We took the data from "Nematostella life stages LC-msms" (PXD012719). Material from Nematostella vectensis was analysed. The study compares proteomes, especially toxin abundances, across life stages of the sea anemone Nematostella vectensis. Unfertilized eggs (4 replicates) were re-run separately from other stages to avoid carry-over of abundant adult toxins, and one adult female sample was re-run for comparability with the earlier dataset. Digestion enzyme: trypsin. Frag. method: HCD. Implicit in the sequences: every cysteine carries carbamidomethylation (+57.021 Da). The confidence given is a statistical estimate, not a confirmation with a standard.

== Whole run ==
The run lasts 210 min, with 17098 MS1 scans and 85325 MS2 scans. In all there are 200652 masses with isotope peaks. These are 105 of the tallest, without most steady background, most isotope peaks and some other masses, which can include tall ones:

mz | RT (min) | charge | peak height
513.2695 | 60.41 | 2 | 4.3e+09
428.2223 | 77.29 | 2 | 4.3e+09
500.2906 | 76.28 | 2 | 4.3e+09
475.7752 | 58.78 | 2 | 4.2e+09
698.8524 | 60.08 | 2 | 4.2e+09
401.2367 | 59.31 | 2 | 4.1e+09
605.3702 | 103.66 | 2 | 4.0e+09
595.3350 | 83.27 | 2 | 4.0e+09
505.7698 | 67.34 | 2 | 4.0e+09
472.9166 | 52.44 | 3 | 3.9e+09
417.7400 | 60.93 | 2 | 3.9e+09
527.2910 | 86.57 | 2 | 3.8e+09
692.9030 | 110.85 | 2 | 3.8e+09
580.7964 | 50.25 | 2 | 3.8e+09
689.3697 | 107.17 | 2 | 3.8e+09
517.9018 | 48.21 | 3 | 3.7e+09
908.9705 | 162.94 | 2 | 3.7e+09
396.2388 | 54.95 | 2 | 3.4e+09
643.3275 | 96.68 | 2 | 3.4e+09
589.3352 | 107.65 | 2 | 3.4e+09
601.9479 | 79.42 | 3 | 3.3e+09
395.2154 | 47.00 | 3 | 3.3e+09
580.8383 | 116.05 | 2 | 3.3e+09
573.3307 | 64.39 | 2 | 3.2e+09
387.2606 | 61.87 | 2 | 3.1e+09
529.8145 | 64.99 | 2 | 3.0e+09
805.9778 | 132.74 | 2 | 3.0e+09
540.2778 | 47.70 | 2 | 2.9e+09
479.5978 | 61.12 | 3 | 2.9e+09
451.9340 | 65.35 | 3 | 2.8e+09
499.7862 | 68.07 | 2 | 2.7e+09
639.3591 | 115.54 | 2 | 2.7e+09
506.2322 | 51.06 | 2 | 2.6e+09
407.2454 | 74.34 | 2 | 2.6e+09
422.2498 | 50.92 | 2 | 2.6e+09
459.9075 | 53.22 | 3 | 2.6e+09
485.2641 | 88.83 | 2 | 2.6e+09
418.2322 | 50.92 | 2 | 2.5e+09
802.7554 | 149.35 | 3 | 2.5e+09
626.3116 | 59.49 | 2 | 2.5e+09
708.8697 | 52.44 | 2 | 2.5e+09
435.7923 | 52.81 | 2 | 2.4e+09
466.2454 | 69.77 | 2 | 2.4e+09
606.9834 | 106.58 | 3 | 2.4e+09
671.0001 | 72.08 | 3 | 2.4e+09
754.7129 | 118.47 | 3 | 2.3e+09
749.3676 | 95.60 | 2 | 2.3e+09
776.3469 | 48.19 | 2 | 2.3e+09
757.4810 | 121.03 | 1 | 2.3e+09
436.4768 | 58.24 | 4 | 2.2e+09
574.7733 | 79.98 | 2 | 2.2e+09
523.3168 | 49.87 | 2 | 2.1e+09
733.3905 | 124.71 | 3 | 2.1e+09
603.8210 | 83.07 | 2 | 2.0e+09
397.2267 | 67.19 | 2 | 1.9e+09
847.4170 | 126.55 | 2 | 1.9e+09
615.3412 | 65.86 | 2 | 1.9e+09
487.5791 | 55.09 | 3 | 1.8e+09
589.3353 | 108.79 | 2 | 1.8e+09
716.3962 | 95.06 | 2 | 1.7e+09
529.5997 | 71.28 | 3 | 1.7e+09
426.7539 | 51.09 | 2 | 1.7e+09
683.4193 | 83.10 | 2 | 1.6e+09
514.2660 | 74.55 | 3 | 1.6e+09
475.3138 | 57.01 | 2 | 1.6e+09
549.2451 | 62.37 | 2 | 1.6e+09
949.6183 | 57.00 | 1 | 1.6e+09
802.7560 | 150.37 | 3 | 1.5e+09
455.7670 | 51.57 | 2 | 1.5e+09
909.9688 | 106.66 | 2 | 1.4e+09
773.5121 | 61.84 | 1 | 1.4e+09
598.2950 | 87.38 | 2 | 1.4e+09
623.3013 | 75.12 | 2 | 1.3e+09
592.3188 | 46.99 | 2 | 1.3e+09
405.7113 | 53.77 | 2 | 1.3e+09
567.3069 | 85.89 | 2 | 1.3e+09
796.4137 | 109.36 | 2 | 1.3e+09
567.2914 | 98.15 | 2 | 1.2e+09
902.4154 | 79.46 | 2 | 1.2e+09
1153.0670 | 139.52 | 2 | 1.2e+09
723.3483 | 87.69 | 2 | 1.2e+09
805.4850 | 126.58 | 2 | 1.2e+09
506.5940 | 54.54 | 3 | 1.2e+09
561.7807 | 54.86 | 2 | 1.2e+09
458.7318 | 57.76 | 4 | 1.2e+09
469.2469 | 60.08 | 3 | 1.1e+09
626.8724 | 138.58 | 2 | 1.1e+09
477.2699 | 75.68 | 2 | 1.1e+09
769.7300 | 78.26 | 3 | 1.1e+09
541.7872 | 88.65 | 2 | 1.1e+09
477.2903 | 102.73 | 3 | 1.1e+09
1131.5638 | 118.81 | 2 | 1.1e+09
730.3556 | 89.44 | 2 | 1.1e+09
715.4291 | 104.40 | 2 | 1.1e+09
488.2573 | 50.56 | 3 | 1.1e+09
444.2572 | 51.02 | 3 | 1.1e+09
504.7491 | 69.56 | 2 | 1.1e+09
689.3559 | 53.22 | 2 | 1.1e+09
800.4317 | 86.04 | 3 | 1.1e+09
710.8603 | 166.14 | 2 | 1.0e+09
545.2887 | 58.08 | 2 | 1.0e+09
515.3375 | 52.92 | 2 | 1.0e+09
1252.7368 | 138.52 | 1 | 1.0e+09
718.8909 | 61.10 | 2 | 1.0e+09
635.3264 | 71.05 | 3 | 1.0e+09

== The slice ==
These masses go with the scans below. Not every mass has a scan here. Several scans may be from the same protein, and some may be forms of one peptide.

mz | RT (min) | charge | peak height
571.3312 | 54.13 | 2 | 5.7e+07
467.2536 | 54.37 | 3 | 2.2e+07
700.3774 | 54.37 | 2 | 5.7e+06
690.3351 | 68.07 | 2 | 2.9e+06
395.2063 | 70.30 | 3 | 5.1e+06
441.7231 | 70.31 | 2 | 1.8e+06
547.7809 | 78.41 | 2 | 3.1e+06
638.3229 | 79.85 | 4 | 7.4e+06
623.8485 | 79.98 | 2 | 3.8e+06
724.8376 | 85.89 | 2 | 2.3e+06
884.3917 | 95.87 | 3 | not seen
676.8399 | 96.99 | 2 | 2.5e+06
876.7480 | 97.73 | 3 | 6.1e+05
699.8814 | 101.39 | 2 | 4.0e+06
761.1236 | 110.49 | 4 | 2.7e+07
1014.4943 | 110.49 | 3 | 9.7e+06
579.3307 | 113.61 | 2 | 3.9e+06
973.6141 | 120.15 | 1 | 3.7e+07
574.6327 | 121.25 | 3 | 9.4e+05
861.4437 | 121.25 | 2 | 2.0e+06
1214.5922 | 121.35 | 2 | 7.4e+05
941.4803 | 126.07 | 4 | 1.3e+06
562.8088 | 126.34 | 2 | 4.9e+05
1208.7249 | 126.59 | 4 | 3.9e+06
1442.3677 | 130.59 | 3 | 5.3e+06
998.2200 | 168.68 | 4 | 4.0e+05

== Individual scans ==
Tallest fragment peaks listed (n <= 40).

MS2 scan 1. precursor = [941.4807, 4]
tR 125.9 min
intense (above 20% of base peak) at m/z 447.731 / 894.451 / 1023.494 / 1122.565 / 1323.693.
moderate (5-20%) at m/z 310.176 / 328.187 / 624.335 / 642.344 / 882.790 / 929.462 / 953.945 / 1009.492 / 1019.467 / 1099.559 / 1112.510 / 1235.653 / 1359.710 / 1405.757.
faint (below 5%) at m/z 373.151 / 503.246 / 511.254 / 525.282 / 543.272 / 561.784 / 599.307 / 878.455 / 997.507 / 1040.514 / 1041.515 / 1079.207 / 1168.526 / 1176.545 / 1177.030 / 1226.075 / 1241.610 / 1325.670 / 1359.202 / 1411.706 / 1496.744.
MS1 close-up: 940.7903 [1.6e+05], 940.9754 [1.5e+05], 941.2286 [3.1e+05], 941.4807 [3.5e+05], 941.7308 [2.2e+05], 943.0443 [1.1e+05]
Candidate: EVVSNLESWAPTSLAEKWDNVGLLVEPSGQHNVR as its M+2 isotope
Reliability: 90%
From: NIF3-like protein 1 (NEMVEDRAFT_v1g187611, A7SAJ3)
Fragment matches:
b3-H2O	310.176
b3	328.187
y8++	447.731
y9-H2O++	503.246
b5-H2O	511.254
y10++	561.784
internal-PTSLAE	599.307
b6-H2O	624.335
b6	642.344
y24+++	882.790
y8	894.451
y27+++	997.507
y9	1023.494
y28+++	1040.514
y10	1122.565
y11	1235.653
y24++	1323.693
y25++	1359.202
y25++ isotope	1359.710
y13	1405.757

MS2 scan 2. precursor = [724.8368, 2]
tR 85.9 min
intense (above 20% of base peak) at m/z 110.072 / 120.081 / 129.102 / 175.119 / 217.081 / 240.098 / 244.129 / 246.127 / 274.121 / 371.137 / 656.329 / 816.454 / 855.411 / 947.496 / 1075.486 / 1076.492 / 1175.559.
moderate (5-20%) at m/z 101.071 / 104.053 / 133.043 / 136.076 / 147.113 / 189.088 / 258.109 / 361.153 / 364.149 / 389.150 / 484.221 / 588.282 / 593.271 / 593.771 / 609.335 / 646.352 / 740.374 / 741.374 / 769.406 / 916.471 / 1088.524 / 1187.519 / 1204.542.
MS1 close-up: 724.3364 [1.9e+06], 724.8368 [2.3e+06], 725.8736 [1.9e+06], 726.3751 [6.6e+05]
Candidate: CLSGDFLGHWTR
Reliability: 90%
From: Enoyl-CoA hydratase, mitochondrial (NEMVEDRAFT_v1g108550, A7S886)
Fragment matches:
immonium H	110.072
immonium F	120.081
a1	133.043
y1	175.119
a2	246.127
b2	274.121
b3	361.153
y10++	588.282
y5	656.329
y6	769.406
y7	916.471
y9	1088.524
y10	1175.559

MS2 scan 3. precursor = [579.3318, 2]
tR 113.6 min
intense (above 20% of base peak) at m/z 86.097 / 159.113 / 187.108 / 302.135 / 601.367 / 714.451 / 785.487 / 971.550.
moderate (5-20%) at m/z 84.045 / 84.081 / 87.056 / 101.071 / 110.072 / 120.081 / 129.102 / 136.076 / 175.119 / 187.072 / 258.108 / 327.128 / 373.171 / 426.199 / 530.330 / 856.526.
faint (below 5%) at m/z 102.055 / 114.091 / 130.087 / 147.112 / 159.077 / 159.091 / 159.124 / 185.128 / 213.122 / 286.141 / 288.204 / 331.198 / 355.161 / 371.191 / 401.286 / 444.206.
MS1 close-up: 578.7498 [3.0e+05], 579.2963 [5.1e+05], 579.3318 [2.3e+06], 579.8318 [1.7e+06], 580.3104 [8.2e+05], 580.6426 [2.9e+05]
Candidate: SVDAALAELLR
Reliability: 99%
From: Arsenite methyltransferase (NEMVEDRAFT_v1g61262, A7RZB0)
Fragment matches:
immonium E-H2O	84.045
immonium L/I	86.097
immonium E	102.055
internal-DA-CO	159.077
a2	159.113
y1	175.119
internal-AL	185.128
internal-DA	187.072
b2	187.108
internal-DAA	258.108
internal-VDA	286.141
y2	288.204
b3	302.135
b4-H2O	355.161
internal-DAAL	371.191
b4	373.171
y3	401.286
b5-H2O	426.199
b5	444.206
y4	530.330
y5	601.367
y6	714.451
y7	785.487
y8	856.526
y9	971.550

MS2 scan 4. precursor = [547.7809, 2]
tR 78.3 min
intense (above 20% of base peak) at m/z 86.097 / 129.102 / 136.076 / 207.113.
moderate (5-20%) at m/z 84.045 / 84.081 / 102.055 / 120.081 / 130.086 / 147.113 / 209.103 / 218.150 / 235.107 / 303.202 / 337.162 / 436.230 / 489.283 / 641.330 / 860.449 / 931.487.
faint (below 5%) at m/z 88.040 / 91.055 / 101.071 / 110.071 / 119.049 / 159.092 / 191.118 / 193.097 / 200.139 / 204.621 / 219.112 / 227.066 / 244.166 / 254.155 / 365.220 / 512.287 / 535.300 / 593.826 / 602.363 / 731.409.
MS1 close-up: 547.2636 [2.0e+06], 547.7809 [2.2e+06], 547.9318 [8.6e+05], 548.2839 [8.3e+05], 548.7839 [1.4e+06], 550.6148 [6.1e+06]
Candidate: YAEEIWGVK
Reliability: 99%
From: Alpha-1,4 glucan phosphorylase (NEMVEDRAFT_v1g149999, A7T8B9)
Fragment matches:
immonium E-H2O	84.045
immonium K-NH3	84.081
immonium L/I	86.097
immonium E	102.055
y1-H2O	129.102
y1-NH3	130.086
immonium Y	136.076
y1	147.113
immonium W	159.092
a2	207.113
b2	235.107
y3	303.202
y4	489.283
y5	602.363
y6	731.409
y7	860.449
y8	931.487

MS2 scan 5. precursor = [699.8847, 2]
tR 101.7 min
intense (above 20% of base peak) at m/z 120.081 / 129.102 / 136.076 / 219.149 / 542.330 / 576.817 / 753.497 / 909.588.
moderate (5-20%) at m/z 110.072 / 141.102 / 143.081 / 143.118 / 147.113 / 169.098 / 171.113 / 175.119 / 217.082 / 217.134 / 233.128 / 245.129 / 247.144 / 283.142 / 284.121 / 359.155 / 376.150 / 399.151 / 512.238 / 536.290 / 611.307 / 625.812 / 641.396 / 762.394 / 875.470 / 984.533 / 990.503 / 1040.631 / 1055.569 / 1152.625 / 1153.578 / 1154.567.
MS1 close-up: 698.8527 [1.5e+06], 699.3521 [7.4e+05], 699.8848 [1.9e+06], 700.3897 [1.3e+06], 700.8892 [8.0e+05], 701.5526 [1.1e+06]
Candidate: VFPADDLVPNAIK
Reliability: 99%
From: Enoyl-CoA hydratase, mitochondrial (NEMVEDRAFT_v1g108550, A7S886)
Fragment matches:
immonium F	120.081
y1-H2O	129.102
y1	147.113
a2	219.149
b2	247.144
internal-PNA	283.142
internal-PADD	399.151
internal-PADDL	512.238
y5	542.330
y11++	576.817
internal-PADDLV	611.307
y6	641.396
y9	984.533
y10	1055.569
y11	1152.625

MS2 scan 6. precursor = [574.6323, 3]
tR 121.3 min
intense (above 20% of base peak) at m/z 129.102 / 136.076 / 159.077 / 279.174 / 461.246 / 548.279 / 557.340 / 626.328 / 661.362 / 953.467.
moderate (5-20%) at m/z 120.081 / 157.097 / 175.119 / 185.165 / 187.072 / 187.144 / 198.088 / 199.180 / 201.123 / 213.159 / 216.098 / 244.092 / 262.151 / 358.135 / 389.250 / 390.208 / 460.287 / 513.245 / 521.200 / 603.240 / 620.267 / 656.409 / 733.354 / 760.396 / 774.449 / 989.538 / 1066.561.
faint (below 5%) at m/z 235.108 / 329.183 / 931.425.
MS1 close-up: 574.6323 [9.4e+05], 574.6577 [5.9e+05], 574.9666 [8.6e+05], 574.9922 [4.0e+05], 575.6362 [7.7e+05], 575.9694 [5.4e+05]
Candidate: DAGNYVLSQILSAQSR
Reliability: 99%
From: DNA polymerase (NEMVEDRAFT_v1g168297, A7SAB6)
Fragment matches:
immonium Y	136.076
a2	159.077
y1	175.119
internal-VL-CO	185.165
b2	187.072
internal-LS	201.123
internal-VL	213.159
a3	216.098
b3	244.092
y2	262.151
internal-LSQ	329.183
b4	358.135
y3	390.208
y4	461.246
b5	521.200
y5	548.279
b6-NH3	603.240
b6	620.267
y6	661.362
b7	733.354
y7	774.449
b9-NH3	931.425
y9	989.538

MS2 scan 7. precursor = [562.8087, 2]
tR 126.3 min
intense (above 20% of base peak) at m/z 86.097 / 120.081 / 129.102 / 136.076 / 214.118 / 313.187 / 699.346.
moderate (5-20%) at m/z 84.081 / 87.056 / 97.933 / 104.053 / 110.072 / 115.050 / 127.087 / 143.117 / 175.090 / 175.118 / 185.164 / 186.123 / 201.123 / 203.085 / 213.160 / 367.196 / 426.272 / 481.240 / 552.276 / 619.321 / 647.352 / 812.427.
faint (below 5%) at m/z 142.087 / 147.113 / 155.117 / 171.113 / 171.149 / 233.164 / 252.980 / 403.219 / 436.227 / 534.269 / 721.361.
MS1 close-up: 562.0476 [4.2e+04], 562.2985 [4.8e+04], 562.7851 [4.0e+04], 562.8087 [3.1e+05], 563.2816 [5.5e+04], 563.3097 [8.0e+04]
Candidate: [+43.0058]-AVVLFANYGK
Reliability: 90%
From: TIR domain-containing protein (NEMVEDRAFT_v1g243976, A7SAI7)
Fragment matches:
immonium K-NH3	84.081
immonium L/I	86.097
a1	87.056
b1	115.050
immonium F	120.081
y1-H2O	129.102
immonium Y	136.076
y1	147.113
internal-VL-CO	185.164
a2	186.123
internal-VL	213.160
b2	214.118
b3	313.187
y3	367.196
b4	426.272
y4	481.240
y5	552.276
y6	699.346
y7	812.427

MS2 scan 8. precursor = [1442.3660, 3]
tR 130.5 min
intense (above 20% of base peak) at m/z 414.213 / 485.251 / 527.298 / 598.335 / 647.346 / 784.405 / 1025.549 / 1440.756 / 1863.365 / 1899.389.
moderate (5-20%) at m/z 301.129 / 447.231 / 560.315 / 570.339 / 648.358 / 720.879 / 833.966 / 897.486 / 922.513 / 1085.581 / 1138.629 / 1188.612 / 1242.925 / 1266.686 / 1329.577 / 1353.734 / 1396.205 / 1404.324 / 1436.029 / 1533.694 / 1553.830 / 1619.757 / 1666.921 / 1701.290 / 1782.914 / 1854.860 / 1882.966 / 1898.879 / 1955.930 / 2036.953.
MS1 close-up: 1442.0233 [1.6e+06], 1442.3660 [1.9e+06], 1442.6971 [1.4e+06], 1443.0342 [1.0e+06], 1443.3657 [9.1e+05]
Candidate: IHYIAPNIYCCGAGTAADTEYVTDLISSQIQLHSLNTGR as its M+2 isotope
Reliability: 99%
From: Proteasome subunit beta (NEMVEDRAFT_v1g127396, A7SQB6)
Fragment matches:
internal-HY	301.129
b3	414.213
y4	447.231
internal-HYIA	485.251
b4	527.298
y5	560.315
a5	570.339
b5	598.335
y6	647.346
y13++	720.879
y7	784.405
y15++	833.966
y8	897.486
b8	922.513
y9	1025.549
b9	1085.581
y10	1138.629
y11	1266.686
y12	1353.734
precursor-NH3+++	1436.029
y13	1440.756
b13	1533.694
y14	1553.830
y30++	1619.757
y15	1666.921
y31++	1701.290
y34-NH3++	1854.860
y34++	1863.365
y35++	1898.879
y35++ isotope	1899.389
y37++	2036.953

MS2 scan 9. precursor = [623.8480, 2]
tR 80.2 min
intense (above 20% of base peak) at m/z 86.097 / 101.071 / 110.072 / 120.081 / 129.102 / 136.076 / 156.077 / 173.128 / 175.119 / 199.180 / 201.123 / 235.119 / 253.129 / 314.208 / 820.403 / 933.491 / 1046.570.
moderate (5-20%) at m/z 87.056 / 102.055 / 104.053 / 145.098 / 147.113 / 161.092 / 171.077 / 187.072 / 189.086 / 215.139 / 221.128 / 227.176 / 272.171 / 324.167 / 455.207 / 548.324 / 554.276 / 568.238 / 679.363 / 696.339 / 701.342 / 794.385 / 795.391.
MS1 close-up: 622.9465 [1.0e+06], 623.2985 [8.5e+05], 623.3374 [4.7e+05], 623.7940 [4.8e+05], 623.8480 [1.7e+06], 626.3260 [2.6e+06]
Candidate: SILLTNDLTEK
Reliability: 90%
From: NIF3-like protein 1 (NEMVEDRAFT_v1g187611, A7SAJ3)
Fragment matches:
immonium L/I	86.097
immonium N	87.056
immonium E	102.055
y1-H2O	129.102
y1	147.113
a2	173.128
internal-IL-CO	199.180
b2	201.123
internal-LT	215.139
internal-IL	227.176
b3	314.208
y6-H2O	701.342
y7	820.403
y8	933.491
y9	1046.570

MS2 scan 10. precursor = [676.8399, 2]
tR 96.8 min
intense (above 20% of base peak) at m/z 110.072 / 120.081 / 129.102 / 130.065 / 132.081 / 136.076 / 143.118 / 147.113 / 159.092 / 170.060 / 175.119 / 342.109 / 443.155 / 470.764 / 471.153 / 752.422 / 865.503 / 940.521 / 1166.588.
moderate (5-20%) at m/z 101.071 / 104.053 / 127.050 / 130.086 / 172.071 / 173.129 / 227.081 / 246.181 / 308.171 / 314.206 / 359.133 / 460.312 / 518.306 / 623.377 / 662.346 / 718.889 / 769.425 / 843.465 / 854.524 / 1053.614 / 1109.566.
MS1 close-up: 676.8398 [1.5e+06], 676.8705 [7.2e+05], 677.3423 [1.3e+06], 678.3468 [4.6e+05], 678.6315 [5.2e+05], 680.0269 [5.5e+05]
Candidate: WGDEIEYTLVK
Reliability: 99%
From: Glutamate--cysteine ligase (NEMVEDRAFT_v1g180776, A7RQE0)
Fragment matches:
y1-H2O	129.102
y1-NH3	130.086
immonium Y	136.076
y1	147.113
immonium W	159.092
y2	246.181
internal-TLV	314.206
b3	359.133
y4	460.312
y5	623.377
y6	752.422
y7	865.503
y9	1109.566
y10	1166.588

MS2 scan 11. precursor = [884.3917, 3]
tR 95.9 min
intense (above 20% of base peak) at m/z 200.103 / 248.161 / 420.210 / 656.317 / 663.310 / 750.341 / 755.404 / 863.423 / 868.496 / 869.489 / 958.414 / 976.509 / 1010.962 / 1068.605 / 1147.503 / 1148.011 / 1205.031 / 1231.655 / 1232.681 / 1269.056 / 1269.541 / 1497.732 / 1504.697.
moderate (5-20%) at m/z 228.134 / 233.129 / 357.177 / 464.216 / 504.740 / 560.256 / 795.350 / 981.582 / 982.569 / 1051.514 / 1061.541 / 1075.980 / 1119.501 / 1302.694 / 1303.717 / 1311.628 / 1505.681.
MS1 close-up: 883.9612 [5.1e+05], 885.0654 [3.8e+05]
Candidate: IGADGSESEN[+0.9840]SVGFKDVYEEFNEK
Reliability: 50%
Next best: IGADGSESENSVGFKDVYEEFNEK as its M+1 isotope [10%]
The 1 Da shift has two readings: isotope or deamidation.
From: DNA polymerase (NEMVEDRAFT_v1g168297, A7SAB6), if the peptide is right
Fragment matches (first sequence):
b4	357.177
y6	795.350
y7	958.414
y18++	1075.980
y19++	1119.501
y20++	1148.011
y23++	1269.541
y12	1504.697

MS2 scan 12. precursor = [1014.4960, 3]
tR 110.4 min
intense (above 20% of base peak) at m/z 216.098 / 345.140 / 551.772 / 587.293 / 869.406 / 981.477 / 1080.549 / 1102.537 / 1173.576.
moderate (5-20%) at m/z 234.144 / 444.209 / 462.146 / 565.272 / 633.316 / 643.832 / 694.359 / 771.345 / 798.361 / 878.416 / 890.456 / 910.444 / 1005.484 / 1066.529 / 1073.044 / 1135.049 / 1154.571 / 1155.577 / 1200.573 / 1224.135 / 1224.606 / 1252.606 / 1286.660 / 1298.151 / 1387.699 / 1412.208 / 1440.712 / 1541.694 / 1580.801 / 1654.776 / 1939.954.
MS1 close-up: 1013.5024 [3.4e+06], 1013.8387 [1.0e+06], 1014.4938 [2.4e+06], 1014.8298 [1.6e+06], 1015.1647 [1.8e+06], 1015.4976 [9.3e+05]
Candidate: SLAQEIMHAVGDSSDITLAPDEKQEAASK
Reliability: 99%
From: TIR domain-containing protein (NEMVEDRAFT_v1g243976, A7SAI7)
Fragment matches:
y2	234.144
y10++	551.772
y11++	587.293
y6	633.316
y12++	643.832
y13++	694.359
b15++	771.345
b17-H2O++	869.406
b17++	878.416
y8	890.456
b8	910.444
b9	981.477
y9	1005.484
y21++	1066.529
b10	1080.549
y10	1102.537
y22++	1135.049
y11-H2O	1155.577
y11	1173.576
y23++	1200.573
a12	1224.606
b12	1252.606
y12	1286.660
y13	1387.699
b15	1541.694
b16	1654.776
b19	1939.954

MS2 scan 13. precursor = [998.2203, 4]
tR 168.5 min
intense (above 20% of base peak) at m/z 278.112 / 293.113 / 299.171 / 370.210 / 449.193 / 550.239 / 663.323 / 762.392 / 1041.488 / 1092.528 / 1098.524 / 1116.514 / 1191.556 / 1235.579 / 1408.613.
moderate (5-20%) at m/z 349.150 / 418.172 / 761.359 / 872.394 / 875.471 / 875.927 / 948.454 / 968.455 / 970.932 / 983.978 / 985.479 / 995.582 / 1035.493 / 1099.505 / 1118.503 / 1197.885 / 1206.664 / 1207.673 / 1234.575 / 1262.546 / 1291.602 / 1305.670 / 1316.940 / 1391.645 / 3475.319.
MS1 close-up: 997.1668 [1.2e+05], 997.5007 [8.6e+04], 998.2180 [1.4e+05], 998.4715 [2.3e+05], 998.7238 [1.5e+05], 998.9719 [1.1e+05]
Candidate: ALNALCNDLMYELSDALDAFEADKNVGCIVLTGCGR as its M+1 isotope
Reliability: 90%
From: Enoyl-CoA hydratase, mitochondrial (NEMVEDRAFT_v1g108550, A7S886)
Fragment matches:
internal-YE	293.113
b3	299.171
b4	370.210
y4	449.193
y5	550.239
y6	663.323
y7	762.392
b8	872.394
y8	875.471
y17++	948.454
b9-NH3	968.455
y18++	983.978
b9	985.479
y9	1035.493
y19++	1041.488
y10	1092.528
b10-NH3	1099.505
b10	1116.514
y23++	1234.575
b11-NH3	1262.546
b12	1408.613

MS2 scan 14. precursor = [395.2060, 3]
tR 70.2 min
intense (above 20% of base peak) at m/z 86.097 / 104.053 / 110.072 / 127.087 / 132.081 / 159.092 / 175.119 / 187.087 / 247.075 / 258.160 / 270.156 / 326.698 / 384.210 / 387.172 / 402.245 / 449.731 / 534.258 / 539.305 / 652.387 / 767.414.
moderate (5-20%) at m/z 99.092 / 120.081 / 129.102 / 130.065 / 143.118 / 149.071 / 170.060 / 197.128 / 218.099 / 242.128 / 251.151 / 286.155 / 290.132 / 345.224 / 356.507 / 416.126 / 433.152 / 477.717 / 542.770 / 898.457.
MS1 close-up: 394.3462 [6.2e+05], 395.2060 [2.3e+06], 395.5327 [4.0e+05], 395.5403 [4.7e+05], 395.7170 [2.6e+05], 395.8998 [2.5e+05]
Candidate: VWMDIHGGIR
Reliability: 99%
From: TIR domain-containing protein (NEMVEDRAFT_v1g243976, A7SAI7)
Fragment matches:
immonium L/I	86.097
immonium M	104.053
immonium H	110.072
immonium W	159.092
y1	175.119
internal-MD	247.075
internal-IH	251.151
a2	258.160
y5++	270.156
b2	286.155
y6++	326.698
y3	345.224
y7++	384.210
y4	402.245
internal-WMD	433.152
y8++	449.731
y9-NH3++	534.258
y5	539.305
y9++	542.770
y6	652.387
y7	767.414
y8	898.457

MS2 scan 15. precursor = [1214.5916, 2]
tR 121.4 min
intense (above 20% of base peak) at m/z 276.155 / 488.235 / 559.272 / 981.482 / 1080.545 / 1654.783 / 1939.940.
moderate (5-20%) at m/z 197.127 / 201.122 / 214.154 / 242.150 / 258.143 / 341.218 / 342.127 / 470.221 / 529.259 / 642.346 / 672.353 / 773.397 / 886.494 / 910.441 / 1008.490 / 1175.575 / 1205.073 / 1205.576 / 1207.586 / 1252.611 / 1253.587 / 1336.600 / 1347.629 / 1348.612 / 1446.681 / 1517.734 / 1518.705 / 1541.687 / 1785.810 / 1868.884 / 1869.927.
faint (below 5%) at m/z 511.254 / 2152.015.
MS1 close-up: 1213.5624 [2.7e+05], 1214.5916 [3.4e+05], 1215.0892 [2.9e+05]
Candidate: SLAQEIMHAVGDSSDITLAPDEK as its M+1 isotope
Reliability: 99%
From: TIR domain-containing protein (NEMVEDRAFT_v1g243976, A7SAI7)
Fragment matches:
b2	201.122
y2-H2O	258.143
y2	276.155
internal-PDE	342.127
y4-H2O	470.221
y4	488.235
b5-H2O	511.254
b5	529.259
y5	559.272
b6	642.346
y6	672.353
b7	773.397
y8	886.494
b8	910.441
b9	981.482
b10	1080.545
y11	1175.575
precursor-H2O++	1205.073
precursor-NH3++	1205.576
b12	1252.611
y13	1347.629
y14	1446.681
y15	1517.734
b15	1541.687
b16	1654.783
y17	1785.810
b18	1868.884
b19	1939.940
b21	2152.015

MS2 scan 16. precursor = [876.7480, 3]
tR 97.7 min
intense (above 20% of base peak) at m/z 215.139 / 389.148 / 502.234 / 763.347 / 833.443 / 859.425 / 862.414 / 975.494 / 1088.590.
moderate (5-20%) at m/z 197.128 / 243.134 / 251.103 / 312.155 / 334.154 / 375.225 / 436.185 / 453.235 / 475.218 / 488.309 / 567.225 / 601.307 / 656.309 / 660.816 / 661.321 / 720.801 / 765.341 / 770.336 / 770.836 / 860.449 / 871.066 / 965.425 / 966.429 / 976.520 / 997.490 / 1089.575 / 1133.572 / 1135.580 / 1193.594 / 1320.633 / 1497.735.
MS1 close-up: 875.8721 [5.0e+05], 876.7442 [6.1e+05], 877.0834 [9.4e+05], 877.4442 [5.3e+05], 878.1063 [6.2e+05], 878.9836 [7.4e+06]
Candidate: ELSYADGKTGCEEVIIVPVMCEK as its M+1 isotope
Reliability: 90%
From: TIR domain-containing protein (NEMVEDRAFT_v1g243976, A7SAI7)
Fragment matches:
internal-VP	197.128
a2	215.139
b2	243.134
internal-SY	251.103
b3-H2O	312.155
y3	436.185
b4-H2O	475.218
y4	567.225
b13++	720.801
y6	763.347
b14++	770.336
b14++ isotope	770.836
y7	862.414
y8	975.494
y9	1088.590

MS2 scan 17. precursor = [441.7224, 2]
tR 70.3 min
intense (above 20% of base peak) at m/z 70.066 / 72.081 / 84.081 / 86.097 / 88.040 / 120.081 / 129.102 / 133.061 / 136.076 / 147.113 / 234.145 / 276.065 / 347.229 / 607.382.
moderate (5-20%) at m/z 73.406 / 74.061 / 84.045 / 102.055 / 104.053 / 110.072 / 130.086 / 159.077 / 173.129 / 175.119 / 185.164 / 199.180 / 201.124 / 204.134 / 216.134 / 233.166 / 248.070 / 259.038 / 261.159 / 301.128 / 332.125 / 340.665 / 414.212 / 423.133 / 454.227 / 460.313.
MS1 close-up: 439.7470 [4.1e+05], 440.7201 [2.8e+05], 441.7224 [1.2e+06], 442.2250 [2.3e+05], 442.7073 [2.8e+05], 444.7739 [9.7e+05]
Candidate: DCFILSK
Reliability: 99%
From: Arsenite methyltransferase (NEMVEDRAFT_v1g61262, A7RZB0)
Fragment matches:
immonium K-NH3	84.081
immonium L/I	86.097
a1	88.040
immonium F	120.081
y1-H2O	129.102
y1-NH3	130.086
y1	147.113
internal-LS-CO	173.129
internal-LS	201.124
y2-H2O	216.134
internal-FI-CO	233.166
y2	234.145
a2	248.070
internal-FI	261.159
b2	276.065
y3	347.229
b3	423.133
y4	460.313
y5	607.382

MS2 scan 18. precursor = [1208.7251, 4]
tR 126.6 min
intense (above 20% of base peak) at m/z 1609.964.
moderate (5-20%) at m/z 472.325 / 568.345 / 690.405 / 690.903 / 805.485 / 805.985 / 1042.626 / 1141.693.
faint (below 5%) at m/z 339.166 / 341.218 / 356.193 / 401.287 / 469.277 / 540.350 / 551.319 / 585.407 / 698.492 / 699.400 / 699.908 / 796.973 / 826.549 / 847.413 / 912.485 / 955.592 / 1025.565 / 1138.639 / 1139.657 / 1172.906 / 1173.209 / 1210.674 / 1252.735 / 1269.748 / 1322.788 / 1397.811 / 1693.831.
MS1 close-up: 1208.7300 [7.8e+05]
Candidate: unidentified

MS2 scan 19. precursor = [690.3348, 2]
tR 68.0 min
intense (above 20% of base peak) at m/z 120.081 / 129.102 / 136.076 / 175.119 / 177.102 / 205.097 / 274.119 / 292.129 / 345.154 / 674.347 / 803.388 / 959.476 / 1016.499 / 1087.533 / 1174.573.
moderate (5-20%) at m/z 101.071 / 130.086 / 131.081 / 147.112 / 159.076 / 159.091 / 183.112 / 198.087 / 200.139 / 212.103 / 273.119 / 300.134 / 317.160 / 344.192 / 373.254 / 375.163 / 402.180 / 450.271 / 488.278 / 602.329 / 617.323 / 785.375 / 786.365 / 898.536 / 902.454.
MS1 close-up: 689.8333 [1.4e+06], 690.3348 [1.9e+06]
Candidate: GFSAGGVEGEDVVR as its M+1 isotope
Reliability: 99%
From: Phosphotransferase (NEMVEDRAFT_v1g229061, A7RZJ9)
Fragment matches:
immonium F	120.081
internal-SA-CO	131.081
internal-SA	159.076
y1	175.119
a2	177.102
b2	205.097
internal-SAGG	273.119
b3-H2O	274.119
b3	292.129
b4-H2O	345.154
y3	373.254
b5-H2O	402.180
y4	488.278
y5	617.323
y6	674.347
y7-H2O	785.375
y7-NH3	786.365
y7	803.388
y8	902.454
y9	959.476
y10	1016.499
y11	1087.533
y12	1174.573

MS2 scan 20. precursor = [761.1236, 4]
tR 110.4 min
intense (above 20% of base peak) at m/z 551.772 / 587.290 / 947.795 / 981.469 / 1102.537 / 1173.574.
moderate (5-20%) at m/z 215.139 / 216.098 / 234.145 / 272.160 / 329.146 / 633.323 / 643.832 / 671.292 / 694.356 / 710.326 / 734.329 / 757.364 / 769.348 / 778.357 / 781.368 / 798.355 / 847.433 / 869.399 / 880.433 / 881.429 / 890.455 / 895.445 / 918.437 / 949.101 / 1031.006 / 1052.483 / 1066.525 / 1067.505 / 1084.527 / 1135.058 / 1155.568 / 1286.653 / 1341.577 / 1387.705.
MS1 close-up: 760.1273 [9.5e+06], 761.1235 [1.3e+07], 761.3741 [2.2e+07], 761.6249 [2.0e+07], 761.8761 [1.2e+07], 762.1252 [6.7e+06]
Same neutral mass as scan 12, in a different charge state and at about the same time. Shared peaks include scan 12's y11, y11++, y12, y12++, y13, y13++, y21++ and y22++.
Candidate: SLAQEIMHAVGDSSDITLAPDEKQEAASK
Reliability: 99%
From: TIR domain-containing protein (NEMVEDRAFT_v1g243976, A7SAI7)
Fragment matches:
internal-IT	215.139
y2	234.145
b3	272.160
internal-AQE	329.146
y10++	551.772
y11++	587.290
y6	633.323
y12++	643.832
y13++	694.356
y25+++	881.429
y8	890.455
y17++	895.445
y27+++	947.795
y20++	1031.006
y21++	1066.525
b21-H2O++	1067.505
y10-H2O	1084.527
y10	1102.537
y22++	1135.058
y11-H2O	1155.568
y11	1173.574
y12	1286.653
y13	1387.705

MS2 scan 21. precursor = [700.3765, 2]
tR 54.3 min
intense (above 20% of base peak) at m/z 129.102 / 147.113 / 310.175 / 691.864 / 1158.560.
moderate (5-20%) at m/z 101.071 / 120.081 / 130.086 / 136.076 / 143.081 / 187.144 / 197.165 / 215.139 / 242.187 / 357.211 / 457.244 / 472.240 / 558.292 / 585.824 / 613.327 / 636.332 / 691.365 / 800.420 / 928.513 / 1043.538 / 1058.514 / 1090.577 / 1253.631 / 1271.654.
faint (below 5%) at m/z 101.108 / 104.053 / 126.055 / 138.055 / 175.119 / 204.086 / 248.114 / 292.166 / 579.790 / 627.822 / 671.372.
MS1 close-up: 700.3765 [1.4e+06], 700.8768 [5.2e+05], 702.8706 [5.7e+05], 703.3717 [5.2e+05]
Candidate: KIDDKEITFYK
Reliability: 99%
From: TIR domain-containing protein (NEMVEDRAFT_v1g243976, A7SAI7)
Fragment matches:
a1	101.108
immonium F	120.081
y1-H2O	129.102
y1-NH3	130.086
immonium Y	136.076
y1	147.113
internal-IT-CO	187.144
internal-IT	215.139
b2	242.187
y2-H2O	292.166
y2	310.175
b3	357.211
y3	457.244
b4	472.240
y4	558.292
y9++	579.790
y10-NH3++	627.822
y10++	636.332
y5	671.372
precursor-H2O++	691.365
precursor-NH3++	691.864
y6	800.420
y7	928.513
y8	1043.538
b9	1090.577
y9	1158.560
b10	1253.631
y10	1271.654

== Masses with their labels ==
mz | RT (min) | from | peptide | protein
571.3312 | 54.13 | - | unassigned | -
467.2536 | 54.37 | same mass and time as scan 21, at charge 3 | KIDDKEITFYK | TIR domain-containing protein (A7SAI7)
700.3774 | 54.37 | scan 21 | KIDDKEITFYK | TIR domain-containing protein (A7SAI7)
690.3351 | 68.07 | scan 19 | GFSAGGVEGEDVVR as its M+1 isotope | Phosphotransferase (A7RZJ9)
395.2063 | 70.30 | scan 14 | VWMDIHGGIR | TIR domain-containing protein (A7SAI7)
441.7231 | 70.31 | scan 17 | DCFILSK | Arsenite methyltransferase (A7RZB0)
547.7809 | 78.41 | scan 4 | YAEEIWGVK | Alpha-1,4 glucan phosphorylase (A7T8B9)
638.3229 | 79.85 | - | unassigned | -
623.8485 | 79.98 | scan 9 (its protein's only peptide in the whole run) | SILLTNDLTEK | NIF3-like protein 1 (A7SAJ3) (rests on one peptide)
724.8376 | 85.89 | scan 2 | CLSGDFLGHWTR | Enoyl-CoA hydratase, mitochondrial (A7S886)
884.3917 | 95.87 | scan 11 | IGADGSESEN[+0.9840]SVGFKDVYEEFNEK (uncertain) | DNA polymerase (A7SAB6), if the peptide is right
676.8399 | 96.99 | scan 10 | WGDEIEYTLVK | Glutamate--cysteine ligase (A7RQE0)
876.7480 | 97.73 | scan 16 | ELSYADGKTGCEEVIIVPVMCEK as its M+1 isotope | TIR domain-containing protein (A7SAI7)
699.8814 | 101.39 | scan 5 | VFPADDLVPNAIK | Enoyl-CoA hydratase, mitochondrial (A7S886)
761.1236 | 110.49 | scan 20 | SLAQEIMHAVGDSSDITLAPDEKQEAASK | TIR domain-containing protein (A7SAI7)
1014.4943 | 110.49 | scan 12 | SLAQEIMHAVGDSSDITLAPDEKQEAASK | TIR domain-containing protein (A7SAI7)
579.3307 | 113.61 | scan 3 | SVDAALAELLR | Arsenite methyltransferase (A7RZB0)
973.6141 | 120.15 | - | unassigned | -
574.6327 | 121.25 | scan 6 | DAGNYVLSQILSAQSR | DNA polymerase (A7SAB6)
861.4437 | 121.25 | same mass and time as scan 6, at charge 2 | DAGNYVLSQILSAQSR | DNA polymerase (A7SAB6)
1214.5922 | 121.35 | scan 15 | SLAQEIMHAVGDSSDITLAPDEK as its M+1 isotope | TIR domain-containing protein (A7SAI7)
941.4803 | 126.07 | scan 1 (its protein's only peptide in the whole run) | EVVSNLESWAPTSLAEKWDNVGLLVEPSGQHNVR as its M+2 isotope | NIF3-like protein 1 (A7SAJ3) (rests on one peptide)
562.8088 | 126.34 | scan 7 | [+43.0058]-AVVLFANYGK | TIR domain-containing protein (A7SAI7)
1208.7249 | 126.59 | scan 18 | unassigned | -
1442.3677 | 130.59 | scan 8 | IHYIAPNIYCCGAGTAADTEYVTDLISSQIQLHSLNTGR as its M+2 isotope | Proteasome subunit beta (A7SQB6)
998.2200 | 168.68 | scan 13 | ALNALCNDLMYELSDALDAFEADKNVGCIVLTGCGR as its M+1 isotope | Enoyl-CoA hydratase, mitochondrial (A7S886)

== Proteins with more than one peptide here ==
- Scans 1 and 9: 2 peptides of NIF3-like protein 1 (NEMVEDRAFT_v1g187611, A7SAJ3). These scans cover residues 5-49 of its 349 residues.
- Scans 2, 5 and 13: 3 peptides of Enoyl-CoA hydratase, mitochondrial (NEMVEDRAFT_v1g108550, A7S886). These scans cover residues 25-60, 79-90 and 180-192 of its 258 residues.
- Scans 3 and 17: 2 peptides of Arsenite methyltransferase (NEMVEDRAFT_v1g61262, A7RZB0). These scans cover residues 27-33 and 246-256 of its 266 residues.
- Scans 7, 12, 14, 15, 16, 20 and 21: 6 peptides of TIR domain-containing protein (NEMVEDRAFT_v1g243976, A7SAI7). These scans cover residues 30-39, 73-95, 127-155, 216-226 and 269-278 of its 303 residues.